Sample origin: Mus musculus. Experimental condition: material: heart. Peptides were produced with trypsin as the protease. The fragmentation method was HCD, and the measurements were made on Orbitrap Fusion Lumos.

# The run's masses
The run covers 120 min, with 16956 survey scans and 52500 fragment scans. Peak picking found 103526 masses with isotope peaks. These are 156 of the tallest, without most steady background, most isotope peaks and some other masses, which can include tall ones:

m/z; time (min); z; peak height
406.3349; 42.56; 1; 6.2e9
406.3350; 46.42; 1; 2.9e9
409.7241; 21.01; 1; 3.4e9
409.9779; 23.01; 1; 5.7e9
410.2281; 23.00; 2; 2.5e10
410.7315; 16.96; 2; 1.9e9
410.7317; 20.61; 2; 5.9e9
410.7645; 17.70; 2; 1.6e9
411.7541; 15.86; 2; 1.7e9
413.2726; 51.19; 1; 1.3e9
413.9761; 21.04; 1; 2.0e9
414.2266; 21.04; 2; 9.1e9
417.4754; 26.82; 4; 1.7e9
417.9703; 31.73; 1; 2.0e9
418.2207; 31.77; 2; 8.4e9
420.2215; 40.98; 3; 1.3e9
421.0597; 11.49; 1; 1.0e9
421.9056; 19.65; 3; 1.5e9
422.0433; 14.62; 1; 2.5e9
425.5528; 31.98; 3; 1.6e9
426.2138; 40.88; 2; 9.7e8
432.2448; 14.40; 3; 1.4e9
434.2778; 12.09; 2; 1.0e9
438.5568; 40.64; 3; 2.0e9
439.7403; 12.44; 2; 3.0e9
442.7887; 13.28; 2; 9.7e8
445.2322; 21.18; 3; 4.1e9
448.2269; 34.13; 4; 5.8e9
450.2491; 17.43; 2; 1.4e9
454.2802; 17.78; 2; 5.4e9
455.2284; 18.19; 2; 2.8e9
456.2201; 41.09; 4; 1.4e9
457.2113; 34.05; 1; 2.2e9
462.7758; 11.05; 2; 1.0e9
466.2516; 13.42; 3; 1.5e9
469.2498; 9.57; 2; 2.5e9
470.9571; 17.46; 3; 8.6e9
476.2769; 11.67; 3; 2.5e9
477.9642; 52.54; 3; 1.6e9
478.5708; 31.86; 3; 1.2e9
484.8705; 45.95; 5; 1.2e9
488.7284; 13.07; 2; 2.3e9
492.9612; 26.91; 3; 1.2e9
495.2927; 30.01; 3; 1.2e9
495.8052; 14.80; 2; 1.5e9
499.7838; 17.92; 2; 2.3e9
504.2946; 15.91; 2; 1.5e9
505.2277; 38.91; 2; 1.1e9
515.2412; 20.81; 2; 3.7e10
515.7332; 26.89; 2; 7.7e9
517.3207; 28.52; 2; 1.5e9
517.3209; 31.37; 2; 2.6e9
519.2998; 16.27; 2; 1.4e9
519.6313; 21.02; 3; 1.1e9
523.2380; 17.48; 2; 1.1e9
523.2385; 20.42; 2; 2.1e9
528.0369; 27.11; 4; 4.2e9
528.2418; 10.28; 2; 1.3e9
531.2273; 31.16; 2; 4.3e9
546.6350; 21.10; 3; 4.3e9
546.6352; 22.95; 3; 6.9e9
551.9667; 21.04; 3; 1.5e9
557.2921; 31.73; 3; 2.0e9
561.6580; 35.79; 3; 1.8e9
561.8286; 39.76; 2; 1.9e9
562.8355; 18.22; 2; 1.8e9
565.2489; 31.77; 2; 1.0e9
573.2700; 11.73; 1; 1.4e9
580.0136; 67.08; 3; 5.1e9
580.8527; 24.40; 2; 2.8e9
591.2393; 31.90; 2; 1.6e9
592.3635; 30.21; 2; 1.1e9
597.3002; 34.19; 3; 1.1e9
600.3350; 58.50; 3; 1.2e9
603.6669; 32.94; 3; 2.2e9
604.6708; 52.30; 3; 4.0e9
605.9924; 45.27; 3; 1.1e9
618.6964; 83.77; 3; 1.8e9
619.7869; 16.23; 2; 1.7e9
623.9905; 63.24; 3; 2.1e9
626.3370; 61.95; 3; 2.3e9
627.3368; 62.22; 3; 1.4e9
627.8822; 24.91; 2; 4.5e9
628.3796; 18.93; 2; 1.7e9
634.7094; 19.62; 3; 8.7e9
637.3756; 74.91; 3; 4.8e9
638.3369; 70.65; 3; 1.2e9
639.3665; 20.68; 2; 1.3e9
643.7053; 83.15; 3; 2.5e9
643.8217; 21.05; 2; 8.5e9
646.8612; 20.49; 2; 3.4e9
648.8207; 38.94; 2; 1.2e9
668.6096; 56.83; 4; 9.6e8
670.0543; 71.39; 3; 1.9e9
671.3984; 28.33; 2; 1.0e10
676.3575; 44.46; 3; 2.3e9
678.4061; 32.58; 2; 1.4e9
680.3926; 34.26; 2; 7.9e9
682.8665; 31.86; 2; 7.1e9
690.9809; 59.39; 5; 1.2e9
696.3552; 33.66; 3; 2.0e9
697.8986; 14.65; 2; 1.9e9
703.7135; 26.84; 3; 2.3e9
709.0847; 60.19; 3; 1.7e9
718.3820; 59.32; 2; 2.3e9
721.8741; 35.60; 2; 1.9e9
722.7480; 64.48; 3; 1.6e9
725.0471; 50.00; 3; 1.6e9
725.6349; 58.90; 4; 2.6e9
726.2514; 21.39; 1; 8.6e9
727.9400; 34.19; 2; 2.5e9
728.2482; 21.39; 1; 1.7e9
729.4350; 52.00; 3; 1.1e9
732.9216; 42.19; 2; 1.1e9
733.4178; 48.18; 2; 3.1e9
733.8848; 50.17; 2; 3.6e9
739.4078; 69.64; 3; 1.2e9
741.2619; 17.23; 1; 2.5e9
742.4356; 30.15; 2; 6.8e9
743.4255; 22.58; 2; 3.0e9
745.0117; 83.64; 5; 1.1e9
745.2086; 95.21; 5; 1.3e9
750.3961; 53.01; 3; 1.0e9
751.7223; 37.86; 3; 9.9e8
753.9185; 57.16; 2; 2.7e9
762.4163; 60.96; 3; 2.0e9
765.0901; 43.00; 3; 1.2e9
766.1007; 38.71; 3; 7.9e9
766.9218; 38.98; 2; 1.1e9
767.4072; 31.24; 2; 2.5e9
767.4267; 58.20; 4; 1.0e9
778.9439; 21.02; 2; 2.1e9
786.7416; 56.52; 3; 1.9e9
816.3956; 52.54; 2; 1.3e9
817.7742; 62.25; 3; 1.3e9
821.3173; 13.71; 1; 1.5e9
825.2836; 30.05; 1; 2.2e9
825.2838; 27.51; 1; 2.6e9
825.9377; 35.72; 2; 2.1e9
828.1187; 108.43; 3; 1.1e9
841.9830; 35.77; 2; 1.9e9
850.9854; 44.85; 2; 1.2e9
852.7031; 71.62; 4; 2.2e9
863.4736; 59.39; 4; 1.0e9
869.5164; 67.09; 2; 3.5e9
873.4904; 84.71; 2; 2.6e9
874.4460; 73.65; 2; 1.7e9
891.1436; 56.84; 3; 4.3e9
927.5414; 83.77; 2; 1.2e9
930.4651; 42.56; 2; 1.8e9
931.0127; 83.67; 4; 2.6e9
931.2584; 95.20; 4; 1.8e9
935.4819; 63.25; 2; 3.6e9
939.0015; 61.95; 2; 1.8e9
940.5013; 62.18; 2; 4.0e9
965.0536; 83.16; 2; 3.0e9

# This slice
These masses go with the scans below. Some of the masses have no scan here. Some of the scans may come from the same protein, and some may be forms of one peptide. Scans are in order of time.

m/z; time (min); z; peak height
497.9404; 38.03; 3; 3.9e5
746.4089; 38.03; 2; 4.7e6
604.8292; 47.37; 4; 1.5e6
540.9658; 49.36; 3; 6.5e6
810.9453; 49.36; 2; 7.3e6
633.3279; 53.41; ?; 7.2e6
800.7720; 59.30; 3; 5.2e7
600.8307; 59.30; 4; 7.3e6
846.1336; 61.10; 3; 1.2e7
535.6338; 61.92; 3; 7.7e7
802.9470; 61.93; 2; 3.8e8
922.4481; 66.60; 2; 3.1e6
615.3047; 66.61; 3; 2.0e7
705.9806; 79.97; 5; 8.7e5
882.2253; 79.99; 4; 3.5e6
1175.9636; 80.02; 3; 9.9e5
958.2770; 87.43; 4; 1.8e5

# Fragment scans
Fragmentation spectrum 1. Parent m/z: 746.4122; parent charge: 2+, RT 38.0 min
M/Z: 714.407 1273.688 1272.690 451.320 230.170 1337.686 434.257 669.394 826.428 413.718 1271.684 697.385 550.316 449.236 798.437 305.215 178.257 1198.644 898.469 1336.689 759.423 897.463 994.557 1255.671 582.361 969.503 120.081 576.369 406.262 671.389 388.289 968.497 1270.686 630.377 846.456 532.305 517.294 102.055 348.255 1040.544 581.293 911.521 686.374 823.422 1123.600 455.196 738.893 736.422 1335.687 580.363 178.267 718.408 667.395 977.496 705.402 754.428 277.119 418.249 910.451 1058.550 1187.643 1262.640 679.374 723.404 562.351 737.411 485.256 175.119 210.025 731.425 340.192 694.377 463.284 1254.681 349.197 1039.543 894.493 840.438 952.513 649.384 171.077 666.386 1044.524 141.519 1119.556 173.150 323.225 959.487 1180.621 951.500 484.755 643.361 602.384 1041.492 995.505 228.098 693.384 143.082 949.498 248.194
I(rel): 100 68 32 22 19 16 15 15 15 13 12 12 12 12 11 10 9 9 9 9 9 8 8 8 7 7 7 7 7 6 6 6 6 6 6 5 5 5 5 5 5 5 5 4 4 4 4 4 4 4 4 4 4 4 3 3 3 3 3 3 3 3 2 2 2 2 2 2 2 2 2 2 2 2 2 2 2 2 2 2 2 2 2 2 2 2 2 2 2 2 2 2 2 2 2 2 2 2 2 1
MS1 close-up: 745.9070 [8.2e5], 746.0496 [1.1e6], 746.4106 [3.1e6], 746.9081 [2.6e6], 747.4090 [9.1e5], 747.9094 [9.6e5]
Best candidate: [+304.2071]-EM[+15.9949]IESMK[+304.2071]
Estimated probability: 90%
What each peak is:
p-CH4SO^2 714.407
y1 451.320
b1 434.257
y3 669.394
y4 798.437
cleaved tag 305.215
b4-CH4SO 759.423
y6-CH4SO 994.557
y2 582.361
a1 406.262
b3-CH4SO 630.377
b5-CH4SO 846.456
b2-CH4SO 517.294
imm. E 102.055
y6-H2O 1040.544
b2 581.293
y5 911.521
b4 823.422
b6-CH4SO 977.496
b5 910.451
y6 1058.550
b3 694.377
y5-NH3 894.493
a3 666.386
b6 1041.492

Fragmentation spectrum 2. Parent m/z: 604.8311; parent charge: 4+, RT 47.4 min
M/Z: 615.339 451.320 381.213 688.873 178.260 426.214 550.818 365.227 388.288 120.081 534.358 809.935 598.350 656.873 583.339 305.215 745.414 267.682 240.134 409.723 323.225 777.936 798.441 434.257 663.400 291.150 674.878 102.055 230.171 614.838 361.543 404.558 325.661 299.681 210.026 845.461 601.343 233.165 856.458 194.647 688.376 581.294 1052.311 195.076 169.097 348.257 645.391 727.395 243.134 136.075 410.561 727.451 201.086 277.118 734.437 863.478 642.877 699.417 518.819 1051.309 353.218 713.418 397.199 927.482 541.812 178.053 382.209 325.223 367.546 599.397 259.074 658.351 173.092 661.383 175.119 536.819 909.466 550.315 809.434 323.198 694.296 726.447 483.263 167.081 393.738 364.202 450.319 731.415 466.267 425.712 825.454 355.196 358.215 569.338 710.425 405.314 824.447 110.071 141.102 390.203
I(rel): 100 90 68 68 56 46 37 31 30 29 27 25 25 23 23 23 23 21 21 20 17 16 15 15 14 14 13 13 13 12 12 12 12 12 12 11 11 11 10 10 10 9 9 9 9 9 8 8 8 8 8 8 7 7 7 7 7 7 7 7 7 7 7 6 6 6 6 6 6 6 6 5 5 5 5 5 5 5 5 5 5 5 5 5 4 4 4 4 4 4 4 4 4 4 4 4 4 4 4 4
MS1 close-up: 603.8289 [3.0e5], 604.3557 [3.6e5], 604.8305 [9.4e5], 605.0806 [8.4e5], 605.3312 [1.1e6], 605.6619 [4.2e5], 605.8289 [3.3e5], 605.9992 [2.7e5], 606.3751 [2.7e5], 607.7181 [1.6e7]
Best candidate: [+304.2071]-EM[+15.9949]SK[+304.2071]EFIEAEM[+15.9949]K[+304.2071]
Estimated probability: 99%
What each peak is:
b5^2 615.339
y1 451.320
b6^2 688.873
b4^2 550.818
imm. F 120.081
y2-CH4SO 534.358
b8^2 809.935
y2 598.350
cleaved tag 305.215
b7^2 745.414
y2-CH4SO^2 267.682
y4 798.441
b1 434.257
y3-CH4SO 663.400
imm. E 102.055
y2^2 299.681
b9^2 845.461
b2 581.294
y3 727.395
y4-CH4SO 734.437
y5-CH4SO 863.478
y5 927.482
b4-H2O^2 541.812
y5-H2O 909.466
y3^2 364.202
y3-H2O^2 355.196
internal EFI 390.203

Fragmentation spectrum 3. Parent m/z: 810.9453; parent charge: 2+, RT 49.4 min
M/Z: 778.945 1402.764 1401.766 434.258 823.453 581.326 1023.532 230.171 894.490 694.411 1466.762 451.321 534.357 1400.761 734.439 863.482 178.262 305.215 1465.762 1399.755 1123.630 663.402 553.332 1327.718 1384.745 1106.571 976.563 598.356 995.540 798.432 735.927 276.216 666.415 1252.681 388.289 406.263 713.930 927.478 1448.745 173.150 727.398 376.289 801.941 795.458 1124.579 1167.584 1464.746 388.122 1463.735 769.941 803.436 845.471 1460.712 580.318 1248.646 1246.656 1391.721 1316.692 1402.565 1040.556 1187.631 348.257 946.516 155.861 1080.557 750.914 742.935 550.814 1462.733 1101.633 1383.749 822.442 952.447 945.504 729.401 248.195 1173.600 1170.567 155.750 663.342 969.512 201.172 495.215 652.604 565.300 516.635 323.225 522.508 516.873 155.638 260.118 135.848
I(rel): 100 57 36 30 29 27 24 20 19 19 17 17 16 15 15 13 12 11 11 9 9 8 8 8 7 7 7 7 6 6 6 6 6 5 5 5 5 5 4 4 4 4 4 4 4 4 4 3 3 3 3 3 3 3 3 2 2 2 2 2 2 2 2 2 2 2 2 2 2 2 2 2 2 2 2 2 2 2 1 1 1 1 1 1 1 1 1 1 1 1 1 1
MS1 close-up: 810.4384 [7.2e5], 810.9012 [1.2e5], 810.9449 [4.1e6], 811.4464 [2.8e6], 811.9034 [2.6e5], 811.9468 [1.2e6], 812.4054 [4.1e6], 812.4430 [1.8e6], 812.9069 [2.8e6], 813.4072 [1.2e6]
Compared with scan 2, the neutral mass is about 795.42 Da lighter. The peaks in common include that scan's b1, y1, y2, y3, y4 and y5.
Best candidate: [+304.2071]-EFIEAEM[+15.9949]K[+304.2071]
Estimated probability: 99%
What each peak is:
p-CH4SO^2 778.945
b1 434.258
b4 823.453
b2 581.326
b6 1023.532
b5 894.490
b3 694.411
y1 451.321
y2-CH4SO 534.357
y4-CH4SO 734.439
y5-CH4SO 863.482
cleaved tag 305.215
y7-CH4SO 1123.630
y3-CH4SO 663.402
a2 553.332
b7-CH4SO 1106.571
y6-CH4SO 976.563
y2 598.356
a6 995.540
y4 798.432
a3 666.415
a1 406.263
y5 927.478
y3 727.398
p-H2O^2 801.941
a4 795.458
y6 1040.556
y7 1187.631
b7 1170.567

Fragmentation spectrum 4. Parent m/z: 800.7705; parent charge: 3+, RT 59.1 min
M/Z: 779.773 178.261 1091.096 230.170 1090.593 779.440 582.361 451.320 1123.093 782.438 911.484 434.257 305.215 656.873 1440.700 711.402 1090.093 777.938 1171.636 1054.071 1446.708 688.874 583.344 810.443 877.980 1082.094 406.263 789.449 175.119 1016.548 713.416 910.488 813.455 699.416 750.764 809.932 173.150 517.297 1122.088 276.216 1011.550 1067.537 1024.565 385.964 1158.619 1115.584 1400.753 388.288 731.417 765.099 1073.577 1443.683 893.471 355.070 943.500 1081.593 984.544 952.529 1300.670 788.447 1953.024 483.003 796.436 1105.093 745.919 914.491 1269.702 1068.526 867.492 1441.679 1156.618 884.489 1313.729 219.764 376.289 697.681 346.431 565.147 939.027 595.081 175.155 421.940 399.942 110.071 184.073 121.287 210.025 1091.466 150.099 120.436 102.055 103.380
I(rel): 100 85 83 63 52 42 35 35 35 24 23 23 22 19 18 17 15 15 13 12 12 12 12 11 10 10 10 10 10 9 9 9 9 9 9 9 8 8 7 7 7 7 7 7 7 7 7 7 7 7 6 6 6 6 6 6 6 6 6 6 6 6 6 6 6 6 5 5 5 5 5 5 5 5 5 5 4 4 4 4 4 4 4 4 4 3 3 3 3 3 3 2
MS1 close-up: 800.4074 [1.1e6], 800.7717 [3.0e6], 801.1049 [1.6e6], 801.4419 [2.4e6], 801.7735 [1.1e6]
Relative to scan 2, the neutral mass is about 16.01 Da lighter. Recurring here: that scan's b1, b6^2, b8^2 and y1. Moved by the same mass: scan 2's y3 to 711.402, y4 to 782.438, y5 to 911.484.
Best candidate: [+304.2071]-EM[+15.9949]SK[+304.2071]EFIEAEMK[+304.2071]
Estimated probability: 99%
What each peak is:
p-CH4SO^3 M+1 779.773
p-CH4SO^3 779.440
y2 582.361
y1 451.320
y4 782.438
y5 911.484
b1 434.257
cleaved tag 305.215
y3 711.402
y7 1171.636
b6^2 688.874
a1 406.263
b8^2 809.932
b2-CH4SO 517.297
y6 1024.565
y5-H2O 893.471
y8 1300.670
imm. E 102.055

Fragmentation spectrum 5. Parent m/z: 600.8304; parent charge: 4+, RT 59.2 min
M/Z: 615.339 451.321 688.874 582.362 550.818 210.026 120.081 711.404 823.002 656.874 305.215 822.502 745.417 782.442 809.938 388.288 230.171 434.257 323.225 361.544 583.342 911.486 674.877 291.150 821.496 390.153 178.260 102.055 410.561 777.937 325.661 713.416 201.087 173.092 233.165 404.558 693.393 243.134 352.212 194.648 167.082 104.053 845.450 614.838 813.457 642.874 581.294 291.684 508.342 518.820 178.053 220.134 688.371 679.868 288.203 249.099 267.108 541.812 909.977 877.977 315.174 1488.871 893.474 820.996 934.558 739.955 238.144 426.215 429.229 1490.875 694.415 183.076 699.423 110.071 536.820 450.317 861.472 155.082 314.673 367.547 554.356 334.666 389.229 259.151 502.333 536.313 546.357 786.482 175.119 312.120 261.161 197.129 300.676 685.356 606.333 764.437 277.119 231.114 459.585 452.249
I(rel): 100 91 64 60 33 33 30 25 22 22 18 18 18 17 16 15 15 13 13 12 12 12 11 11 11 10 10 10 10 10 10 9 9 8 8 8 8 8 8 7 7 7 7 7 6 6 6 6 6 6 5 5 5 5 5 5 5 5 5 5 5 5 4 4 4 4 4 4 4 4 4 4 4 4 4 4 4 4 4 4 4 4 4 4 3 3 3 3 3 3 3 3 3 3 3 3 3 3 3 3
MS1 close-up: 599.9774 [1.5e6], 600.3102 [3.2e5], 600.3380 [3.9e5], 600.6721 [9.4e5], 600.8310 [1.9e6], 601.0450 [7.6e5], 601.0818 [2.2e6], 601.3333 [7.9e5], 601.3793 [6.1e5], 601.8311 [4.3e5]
Same neutral mass as scan 4, in a different charge state and at about the same time. Shared peaks include that scan's b1, b6^2, b8^2, y1, y2, y3, y4 and y5.
Best candidate: [+304.2071]-EM[+15.9949]SK[+304.2071]EFIEAEMK[+304.2071]
Estimated probability: 99%
What each peak is:
b5^2 615.339
y1 451.321
b6^2 688.874
y2 582.362
b4^2 550.818
imm. F 120.081
y3 711.404
cleaved tag 305.215
internal K[+304.2071]EFI 822.502
b7^2 745.417
y4 782.442
b8^2 809.938
b1 434.257
y5 911.486
imm. E 102.055
internal EA 201.087
internal EA-CO 173.092
internal FI-CO 233.165
y3-H2O 693.393
internal IE 243.134
imm. M 104.053
b9^2 845.450
b2 581.294
y2^2 291.684
b6-H2O^2 679.868
b4-H2O^2 541.812
b10^2 909.977
y5-H2O 893.474
internal EA-H2O 183.076
internal FI 261.161
b5-H2O^2 606.333
y4-H2O 764.437
internal EF 277.119

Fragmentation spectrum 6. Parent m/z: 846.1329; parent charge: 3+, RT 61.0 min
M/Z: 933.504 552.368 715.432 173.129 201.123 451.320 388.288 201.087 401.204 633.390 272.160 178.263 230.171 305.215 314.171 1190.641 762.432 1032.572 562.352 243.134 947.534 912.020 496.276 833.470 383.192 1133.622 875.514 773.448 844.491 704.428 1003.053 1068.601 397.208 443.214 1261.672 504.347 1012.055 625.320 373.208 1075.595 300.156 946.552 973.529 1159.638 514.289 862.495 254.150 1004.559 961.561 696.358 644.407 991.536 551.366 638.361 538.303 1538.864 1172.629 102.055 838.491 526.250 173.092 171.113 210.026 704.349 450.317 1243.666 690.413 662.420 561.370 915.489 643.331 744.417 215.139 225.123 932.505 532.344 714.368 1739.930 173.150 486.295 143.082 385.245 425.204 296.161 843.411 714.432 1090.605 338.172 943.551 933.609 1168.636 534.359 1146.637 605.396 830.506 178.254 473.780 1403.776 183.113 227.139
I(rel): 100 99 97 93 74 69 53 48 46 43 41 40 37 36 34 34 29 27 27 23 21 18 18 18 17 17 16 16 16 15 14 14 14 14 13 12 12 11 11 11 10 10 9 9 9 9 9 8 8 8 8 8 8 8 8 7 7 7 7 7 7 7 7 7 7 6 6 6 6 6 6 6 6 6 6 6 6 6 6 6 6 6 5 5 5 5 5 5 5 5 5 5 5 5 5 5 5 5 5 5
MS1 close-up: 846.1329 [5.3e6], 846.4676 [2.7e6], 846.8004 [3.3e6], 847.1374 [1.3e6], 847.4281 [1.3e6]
Best candidate: TVAELEAEK[+304.2071]AGTVSMYTK[+304.2071]
Estimated probability: 99%
What each peak is:
y5 933.504
y2 552.368
y3 715.432
a2 173.129
b2 201.123
y1 451.320
internal AE 201.087
b4 401.204
internal AEK[+304.2071] 633.390
b3 272.160
cleaved tag 305.215
internal AEL 314.171
y8 1190.641
internal EAEK[+304.2071] 762.432
y6 1032.572
internal EK[+304.2071] 562.352
internal EL 243.134
y12^2 947.534
y11^2 912.020
b5-H2O 496.276
b4-H2O 383.192
y7 1133.622
internal AEK[+304.2071]A 704.428
y13-H2O^2 1003.053
y14^2 1068.601
internal AELE 443.214
y9 1261.672
internal K[+304.2071]A 504.347
y13^2 1012.055
b6-H2O 625.320
a4 373.208
internal VAE 300.156
y16-H2O^2 1159.638
b5 514.289
b3-H2O 254.150
b7-H2O 696.358
b9^2 638.361
y8-H2O 1172.629
imm. E 102.055
y10-H2O^2 838.491
internal AE-CO 173.092
internal VA 171.113
y9-H2O 1243.666
internal EK[+304.2071]AG 690.413
internal K[+304.2071]AGT 662.420
internal K[+304.2071]AG 561.370
y5-H2O 915.489
b6 643.331
internal EL-CO 215.139
internal EL-H2O 225.123
b7 714.368
a5 486.295
internal AEL-H2O 296.161
b8 843.411
y16^2 1168.636
y2-H2O 534.359
b11 1403.776
b2-H2O 183.113

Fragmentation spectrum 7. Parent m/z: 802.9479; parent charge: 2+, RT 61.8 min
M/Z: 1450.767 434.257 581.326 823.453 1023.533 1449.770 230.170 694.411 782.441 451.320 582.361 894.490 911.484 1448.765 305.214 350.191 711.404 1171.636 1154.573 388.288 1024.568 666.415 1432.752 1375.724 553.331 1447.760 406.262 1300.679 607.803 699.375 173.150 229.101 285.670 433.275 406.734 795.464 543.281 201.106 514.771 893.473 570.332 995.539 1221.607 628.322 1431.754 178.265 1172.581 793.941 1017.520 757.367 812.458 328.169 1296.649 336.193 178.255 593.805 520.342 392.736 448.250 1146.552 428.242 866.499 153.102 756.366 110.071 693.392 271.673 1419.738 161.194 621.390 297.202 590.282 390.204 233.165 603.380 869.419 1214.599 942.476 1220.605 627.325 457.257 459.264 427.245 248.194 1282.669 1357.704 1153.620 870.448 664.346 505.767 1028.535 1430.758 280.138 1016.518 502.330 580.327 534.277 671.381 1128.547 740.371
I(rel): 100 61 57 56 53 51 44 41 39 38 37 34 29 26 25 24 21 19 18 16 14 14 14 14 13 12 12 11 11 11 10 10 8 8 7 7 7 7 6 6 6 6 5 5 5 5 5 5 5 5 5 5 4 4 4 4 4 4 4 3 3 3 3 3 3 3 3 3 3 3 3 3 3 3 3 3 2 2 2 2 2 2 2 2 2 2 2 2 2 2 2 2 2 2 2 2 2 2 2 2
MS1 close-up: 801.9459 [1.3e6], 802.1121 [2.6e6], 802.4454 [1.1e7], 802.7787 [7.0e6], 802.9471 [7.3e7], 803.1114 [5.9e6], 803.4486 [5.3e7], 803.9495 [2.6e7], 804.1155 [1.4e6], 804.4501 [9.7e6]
Against scan 3, this peptide measures about 15.99 Da lighter. The peaks in common include that scan's b1, b2, b3, b4, b5, b6 and y1. Moved by the same mass: that scan's b7 to 1154.573, y2 to 582.361, y3 to 711.404, y4 to 782.441, y5 to 911.484.
Best candidate: [+304.2071]-EFIEAEMK[+304.2071]
Estimated probability: 99%
What each peak is:
b1 434.257
b2 581.326
b4 823.453
b6 1023.533
b3 694.411
y4 782.441
y1 451.320
y2 582.361
b5 894.490
y5 911.484
cleaved tag 305.214
y3 711.404
y7 1171.636
b7 1154.573
y6 1024.568
a3 666.415
a2 553.331
a1 406.262
y5-H2O 893.473
a6 995.539
p-H2O^2 793.941
a5 866.499
y3-H2O 693.392
internal FIE 390.204
y7-H2O 1153.620

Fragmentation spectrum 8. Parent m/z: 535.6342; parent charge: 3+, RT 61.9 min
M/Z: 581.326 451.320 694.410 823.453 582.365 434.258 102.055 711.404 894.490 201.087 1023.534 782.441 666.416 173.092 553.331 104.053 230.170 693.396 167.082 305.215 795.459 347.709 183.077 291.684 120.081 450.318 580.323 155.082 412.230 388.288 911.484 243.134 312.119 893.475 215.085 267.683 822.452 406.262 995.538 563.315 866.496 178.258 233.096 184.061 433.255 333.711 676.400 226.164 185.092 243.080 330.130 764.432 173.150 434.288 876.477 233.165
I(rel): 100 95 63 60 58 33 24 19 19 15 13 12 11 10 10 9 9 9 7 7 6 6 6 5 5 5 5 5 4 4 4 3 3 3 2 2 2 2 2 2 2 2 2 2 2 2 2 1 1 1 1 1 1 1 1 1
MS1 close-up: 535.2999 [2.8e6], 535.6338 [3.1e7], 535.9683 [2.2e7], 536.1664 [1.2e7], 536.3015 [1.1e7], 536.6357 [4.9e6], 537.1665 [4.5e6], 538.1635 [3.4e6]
Same neutral mass as scan 7, in a different charge state and at about the same time. Recurring here: scan 7's b4, b5, b6, y1, y2, y3, y4 and y5.
Best candidate: [+304.2071]-EFIEAEMK[+304.2071]
Estimated probability: 99%
What each peak is:
b2 581.326
y1 451.320
b3 694.410
b4 823.453
y2 582.365
b1 434.258
imm. E 102.055
y3 711.404
b5 894.490
internal EA 201.087
b6 1023.534
y4 782.441
a3 666.416
internal EA-CO 173.092
a2 553.331
imm. M 104.053
y3-H2O 693.396
cleaved tag 305.215
a4 795.459
internal EA-H2O 183.077
y2^2 291.684
imm. F 120.081
y5 911.484
internal IE 243.134
internal EAE-H2O 312.119
y5-H2O 893.475
a1 406.262
a6 995.538
b2-H2O 563.315
a5 866.496
b3-H2O 676.400
y1^2 226.164
internal EAE 330.130
y4-H2O 764.432
b5-H2O 876.477

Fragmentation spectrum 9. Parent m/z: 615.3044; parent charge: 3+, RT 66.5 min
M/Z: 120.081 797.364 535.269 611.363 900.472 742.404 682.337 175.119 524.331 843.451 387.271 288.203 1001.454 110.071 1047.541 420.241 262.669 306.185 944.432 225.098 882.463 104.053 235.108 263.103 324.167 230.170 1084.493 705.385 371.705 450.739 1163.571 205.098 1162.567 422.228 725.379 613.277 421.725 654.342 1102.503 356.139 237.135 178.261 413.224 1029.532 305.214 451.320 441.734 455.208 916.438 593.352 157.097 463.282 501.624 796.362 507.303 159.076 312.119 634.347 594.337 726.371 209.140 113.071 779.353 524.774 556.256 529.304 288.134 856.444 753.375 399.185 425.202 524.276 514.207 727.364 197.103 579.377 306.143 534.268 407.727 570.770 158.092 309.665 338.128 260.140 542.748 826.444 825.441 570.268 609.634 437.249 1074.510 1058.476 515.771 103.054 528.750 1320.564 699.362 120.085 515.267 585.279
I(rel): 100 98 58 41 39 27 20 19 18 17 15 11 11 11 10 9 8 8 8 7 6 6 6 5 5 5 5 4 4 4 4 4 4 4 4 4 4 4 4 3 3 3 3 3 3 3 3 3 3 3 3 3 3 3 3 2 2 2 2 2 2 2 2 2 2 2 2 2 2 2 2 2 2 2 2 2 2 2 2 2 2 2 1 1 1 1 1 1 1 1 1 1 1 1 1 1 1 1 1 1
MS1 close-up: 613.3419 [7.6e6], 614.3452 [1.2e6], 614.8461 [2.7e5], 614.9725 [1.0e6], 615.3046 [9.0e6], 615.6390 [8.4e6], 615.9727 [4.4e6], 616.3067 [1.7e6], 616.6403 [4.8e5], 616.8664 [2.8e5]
Best candidate: [+304.2071]-DDFDFGTMSHVIR
Estimated probability: 99%
What each peak is:
imm. F 120.081
b4 797.364
b2 535.269
y5 611.363
y8 900.472
y6 742.404
b3 682.337
y1 175.119
y4 524.331
y7 843.451
y3 387.271
y2 288.203
b6 1001.454
imm. H 110.071
y9 1047.541
b1 420.241
y4^2 262.669
y5^2 306.185
b5 944.432
internal SH 225.098
y8-H2O 882.463
imm. M 104.053
internal DF-CO 235.108
internal DF 263.103
internal SHV 324.167
b7-H2O 1084.493
y6^2 371.705
y8^2 450.739
y10 M+1 1163.571
internal FG 205.098
y10 1162.567
y7^2 422.228
y6-NH3 725.379
a3 654.342
b7 1102.503
internal MSH 356.139
internal HV 237.135
y7-H2O^2 413.224
y9-H2O 1029.532
cleaved tag 305.214
y8-H2O^2 441.734
internal MSHV 455.208
a5 916.438
y5-H2O 593.352
y4-NH3 507.303
internal GT 159.076
y5-NH3 594.337
internal HV-CO 209.140
b4-H2O 779.353
y9^2 M+1 524.774
internal FGT-H2O 288.134
y9^2 524.276
internal SH-CO 197.103
internal FGT 306.143
y1-NH3 158.092
internal MSH-H2O 338.128
y7-H2O M+1 826.444
y7-H2O 825.441
p-NH3^3 609.634
internal SHVI 437.249
a7 1074.510
y9-H2O^2 M+1 515.771
b9 1320.564
y9-H2O^2 515.267

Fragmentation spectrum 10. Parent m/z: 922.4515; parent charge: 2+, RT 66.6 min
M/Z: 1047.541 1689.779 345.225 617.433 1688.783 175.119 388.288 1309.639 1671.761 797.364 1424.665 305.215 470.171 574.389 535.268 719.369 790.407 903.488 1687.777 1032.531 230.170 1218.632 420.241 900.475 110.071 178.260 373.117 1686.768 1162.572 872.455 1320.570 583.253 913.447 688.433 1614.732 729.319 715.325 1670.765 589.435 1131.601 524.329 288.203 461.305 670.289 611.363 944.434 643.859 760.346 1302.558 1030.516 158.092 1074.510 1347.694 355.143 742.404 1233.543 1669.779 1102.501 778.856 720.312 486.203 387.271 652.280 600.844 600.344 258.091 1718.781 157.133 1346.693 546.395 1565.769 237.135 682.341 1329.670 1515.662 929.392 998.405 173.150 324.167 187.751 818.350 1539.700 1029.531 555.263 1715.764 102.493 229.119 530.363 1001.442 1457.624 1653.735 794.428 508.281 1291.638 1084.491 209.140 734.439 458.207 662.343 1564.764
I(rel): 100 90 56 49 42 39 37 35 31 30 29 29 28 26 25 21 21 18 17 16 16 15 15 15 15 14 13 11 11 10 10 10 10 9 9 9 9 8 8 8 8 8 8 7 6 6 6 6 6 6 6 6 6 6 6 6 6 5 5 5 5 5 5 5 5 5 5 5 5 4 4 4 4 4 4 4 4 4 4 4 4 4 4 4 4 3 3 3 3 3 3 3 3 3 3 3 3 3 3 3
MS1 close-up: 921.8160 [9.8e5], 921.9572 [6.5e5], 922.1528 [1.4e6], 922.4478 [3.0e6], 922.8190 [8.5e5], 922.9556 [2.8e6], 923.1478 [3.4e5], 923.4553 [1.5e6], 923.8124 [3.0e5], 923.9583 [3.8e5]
The same neutral mass as scan 9, at another charge and at about the same time. The peaks in common include scan 9's y2, y3, y4, y5, y6, y8, y9 and y10.
Best candidate: [+304.2071]-DDFDFGTMSHVIR
Estimated probability: 99%
What each peak is:
y9 1047.541
y1 175.119
y11 1309.639
b4 797.364
y12 1424.665
cleaved tag 305.215
b2 535.268
b1 420.241
y8 900.475
imm. H 110.071
y10 1162.572
b9 1320.570
p-H2O^2 913.447
b10^2 729.319
y4 524.329
y2 288.203
y5 611.363
b5 944.434
b9-H2O 1302.558
y9-NH3 1030.516
y1-NH3 158.092
a7 1074.510
y6 742.404
b8 1233.543
b12 1669.779
b7 1102.501
b11^2 778.856
b10-H2O^2 720.312
y3 387.271
b3 682.341
internal SHV 324.167
y9-H2O 1029.531
b10 1457.624
y11-H2O 1291.638
b7-H2O 1084.491

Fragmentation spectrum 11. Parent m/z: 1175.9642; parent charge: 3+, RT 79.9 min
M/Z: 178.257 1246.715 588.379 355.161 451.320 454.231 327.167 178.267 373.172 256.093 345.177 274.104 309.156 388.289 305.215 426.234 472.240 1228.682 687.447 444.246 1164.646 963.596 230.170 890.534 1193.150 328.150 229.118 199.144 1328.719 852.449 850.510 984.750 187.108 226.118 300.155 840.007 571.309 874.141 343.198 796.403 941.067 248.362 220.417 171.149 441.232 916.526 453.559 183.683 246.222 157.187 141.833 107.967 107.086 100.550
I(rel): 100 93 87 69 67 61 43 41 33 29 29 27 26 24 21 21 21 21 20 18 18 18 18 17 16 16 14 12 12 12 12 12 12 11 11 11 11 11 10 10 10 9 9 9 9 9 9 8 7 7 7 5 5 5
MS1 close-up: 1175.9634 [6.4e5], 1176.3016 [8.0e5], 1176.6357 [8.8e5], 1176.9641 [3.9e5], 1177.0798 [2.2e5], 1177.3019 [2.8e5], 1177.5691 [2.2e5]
Best candidate: EGSVVVDLAAEAGGNFETTK[+304.2071]PGELYVHK[+304.2071]
Estimated probability: 99%
What each peak is:
y8 1246.715
y2 588.379
b4-H2O 355.161
y1 451.320
b5-H2O 454.231
b4 373.172
b3-H2O 256.093
a4 345.177
b3 274.104
cleaved tag 305.215
b5 472.240
y17^2 1228.682
y3 687.447
a5 444.246
y15^2 1164.646
y5 963.596
y10^2 890.534
y16^2 1193.150
internal DL 229.118
internal VV 199.144
y19^2 1328.719
b9-H2O 852.449
y4 850.510
internal SV 187.108
internal DLA 300.155
y9^2 840.007
b6 571.309
internal GSVV 343.198
y11^2 941.067
internal VV-CO 171.149

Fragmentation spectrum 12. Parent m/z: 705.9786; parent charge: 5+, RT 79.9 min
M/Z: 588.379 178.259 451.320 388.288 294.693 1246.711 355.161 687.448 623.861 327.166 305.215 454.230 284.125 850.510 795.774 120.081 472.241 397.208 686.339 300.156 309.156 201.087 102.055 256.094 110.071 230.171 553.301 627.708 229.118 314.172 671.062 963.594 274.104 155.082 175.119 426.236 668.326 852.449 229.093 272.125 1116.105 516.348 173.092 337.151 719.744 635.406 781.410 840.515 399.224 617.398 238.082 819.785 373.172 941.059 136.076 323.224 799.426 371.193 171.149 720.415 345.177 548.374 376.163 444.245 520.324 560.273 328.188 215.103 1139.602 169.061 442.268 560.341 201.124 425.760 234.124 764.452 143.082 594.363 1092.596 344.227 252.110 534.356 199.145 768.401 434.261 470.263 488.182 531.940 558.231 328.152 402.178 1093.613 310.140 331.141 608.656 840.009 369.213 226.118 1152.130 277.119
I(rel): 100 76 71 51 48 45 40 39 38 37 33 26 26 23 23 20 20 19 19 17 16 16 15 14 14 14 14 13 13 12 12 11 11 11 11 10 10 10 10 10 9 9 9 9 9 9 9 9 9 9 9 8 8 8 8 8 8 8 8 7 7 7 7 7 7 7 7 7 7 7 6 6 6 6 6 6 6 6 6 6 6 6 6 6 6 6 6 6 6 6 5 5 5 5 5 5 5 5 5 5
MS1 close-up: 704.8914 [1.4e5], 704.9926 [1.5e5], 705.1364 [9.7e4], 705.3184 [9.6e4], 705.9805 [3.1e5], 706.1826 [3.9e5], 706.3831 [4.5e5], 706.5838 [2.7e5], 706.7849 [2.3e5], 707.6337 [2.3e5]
Same neutral mass as scan 11, in a different charge state and at about the same time. Shared peaks include scan 11's y1, y2, y3, y4, y5, y8, y9^2 and y11^2.
Best candidate: EGSVVVDLAAEAGGNFETTK[+304.2071]PGELYVHK[+304.2071]
Estimated probability: 99%
What each peak is:
y2 588.379
y1 451.320
y2^2 294.693
y8 1246.711
b4-H2O 355.161
y3 687.448
y8^2 623.861
cleaved tag 305.215
b5-H2O 454.230
internal PGE 284.125
y4 850.510
y16^3 795.774
imm. F 120.081
b5 472.241
internal PGEL 397.208
b7 686.339
internal DLA 300.156
internal AE 201.087
a1 102.055
b3-H2O 256.094
imm. H 110.071
b6-H2O 553.301
y11^3 627.708
internal DL 229.118
internal VVD 314.172
y5 963.594
b3 274.104
internal PG 155.082
b7-H2O 668.326
b9-H2O 852.449
internal GGN 229.093
internal AAE 272.125
internal TK[+304.2071]-H2O 516.348
internal AE-CO 173.092
y13^3 719.744
internal TTK[+304.2071] 635.406
b8-H2O 781.410
y9^2 M+1 840.515
internal VDLA 399.224
internal TTK[+304.2071]-H2O 617.398
b4 373.172
y11^2 941.059
imm. Y 136.076
b8 799.426
internal DLAA 371.193
internal VV-CO 171.149
a4 345.177
internal GGNF 376.163
a5 444.245
internal PGELY 560.273
internal VDL 328.188
internal VD 215.103
b2-H2O 169.061
y9^3 560.341
internal DL-CO 201.124
y4^2 425.760
internal ETTK[+304.2071] 764.452
internal AA 143.082
y3^2 344.227
internal TK[+304.2071] 534.356
internal VV 199.145
y9^2 840.009
internal FE 277.119

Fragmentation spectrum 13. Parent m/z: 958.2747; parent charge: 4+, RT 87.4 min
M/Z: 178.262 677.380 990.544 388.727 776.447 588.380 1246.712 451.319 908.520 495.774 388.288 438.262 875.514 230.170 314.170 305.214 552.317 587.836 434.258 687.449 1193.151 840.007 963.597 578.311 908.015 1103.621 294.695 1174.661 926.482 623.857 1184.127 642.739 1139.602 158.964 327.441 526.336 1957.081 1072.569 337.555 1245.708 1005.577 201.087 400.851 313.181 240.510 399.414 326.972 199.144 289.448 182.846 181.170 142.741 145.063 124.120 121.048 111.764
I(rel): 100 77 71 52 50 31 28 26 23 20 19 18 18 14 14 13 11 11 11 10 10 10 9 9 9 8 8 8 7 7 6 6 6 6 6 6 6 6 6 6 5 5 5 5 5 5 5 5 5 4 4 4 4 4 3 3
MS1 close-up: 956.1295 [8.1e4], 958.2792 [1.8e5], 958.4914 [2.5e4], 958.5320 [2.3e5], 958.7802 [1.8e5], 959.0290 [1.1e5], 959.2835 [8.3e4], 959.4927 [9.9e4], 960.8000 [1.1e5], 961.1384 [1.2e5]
Relative to scan 11, the neutral mass is about 304.20 Da heavier. The peaks in common include that scan's y1, y2, y3, y5, y8, y9^2 and y16^2. Moved by the same mass: scan 11's b3 to 578.311, b4 to 677.380, b5 to 776.447, b6 to 875.514.
Best candidate: [+304.2071]-EGSVVVDLAAEAGGNFETTK[+304.2071]PGELYVHK[+304.2071]
Estimated probability: 99%
What each peak is:
b4 677.380
b7 990.544
b5 776.447
y2 588.380
y8 1246.712
y1 451.319
b6 875.514
internal VVD 314.170
cleaved tag 305.214
b1 434.258
y3 687.449
y16^2 1193.151
y9^2 840.007
y5 963.597
b3 578.311
b8 1103.621
y2^2 294.695
b9 1174.661
y8^2 623.857
b10 1245.708
y12^2 1005.577
internal AE 201.087
internal VV 199.144
internal GS 145.063

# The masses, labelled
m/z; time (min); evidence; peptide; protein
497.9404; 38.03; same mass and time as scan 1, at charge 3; [+304.2071]-EM[+15.9949]IESMK[+304.2071]; Nnt
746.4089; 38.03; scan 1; [+304.2071]-EM[+15.9949]IESMK[+304.2071]; Nnt
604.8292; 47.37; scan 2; [+304.2071]-EM[+15.9949]SK[+304.2071]EFIEAEM[+15.9949]K[+304.2071]; Nnt
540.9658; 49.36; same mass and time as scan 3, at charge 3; [+304.2071]-EFIEAEM[+15.9949]K[+304.2071]; Nnt
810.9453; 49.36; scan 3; [+304.2071]-EFIEAEM[+15.9949]K[+304.2071]; Nnt
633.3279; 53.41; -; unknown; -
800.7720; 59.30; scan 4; [+304.2071]-EM[+15.9949]SK[+304.2071]EFIEAEMK[+304.2071]; Nnt
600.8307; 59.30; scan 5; [+304.2071]-EM[+15.9949]SK[+304.2071]EFIEAEMK[+304.2071]; Nnt
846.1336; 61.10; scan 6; TVAELEAEK[+304.2071]AGTVSMYTK[+304.2071]; Nnt
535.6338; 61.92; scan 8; [+304.2071]-EFIEAEMK[+304.2071]; Nnt
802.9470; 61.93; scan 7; [+304.2071]-EFIEAEMK[+304.2071]; Nnt
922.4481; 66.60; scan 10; [+304.2071]-DDFDFGTMSHVIR; Nnt
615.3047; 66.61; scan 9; [+304.2071]-DDFDFGTMSHVIR; Nnt
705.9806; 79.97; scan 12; EGSVVVDLAAEAGGNFETTK[+304.2071]PGELYVHK[+304.2071]; Nnt
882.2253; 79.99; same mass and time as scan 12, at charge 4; EGSVVVDLAAEAGGNFETTK[+304.2071]PGELYVHK[+304.2071]; Nnt
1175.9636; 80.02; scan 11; EGSVVVDLAAEAGGNFETTK[+304.2071]PGELYVHK[+304.2071]; Nnt
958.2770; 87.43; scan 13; [+304.2071]-EGSVVVDLAAEAGGNFETTK[+304.2071]PGELYVHK[+304.2071]; Nnt

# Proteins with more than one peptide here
- Scans 1, 2, 3, 4, 5, 6, 7, 8, 9, 10, 11, 12 and 13: 6 peptides of NAD(P) transhydrogenase, mitochondrial (Nnt, Q61941). These scans cover residues 291-302, 332-366, 412-424 and 454-471 of its 1086 residues.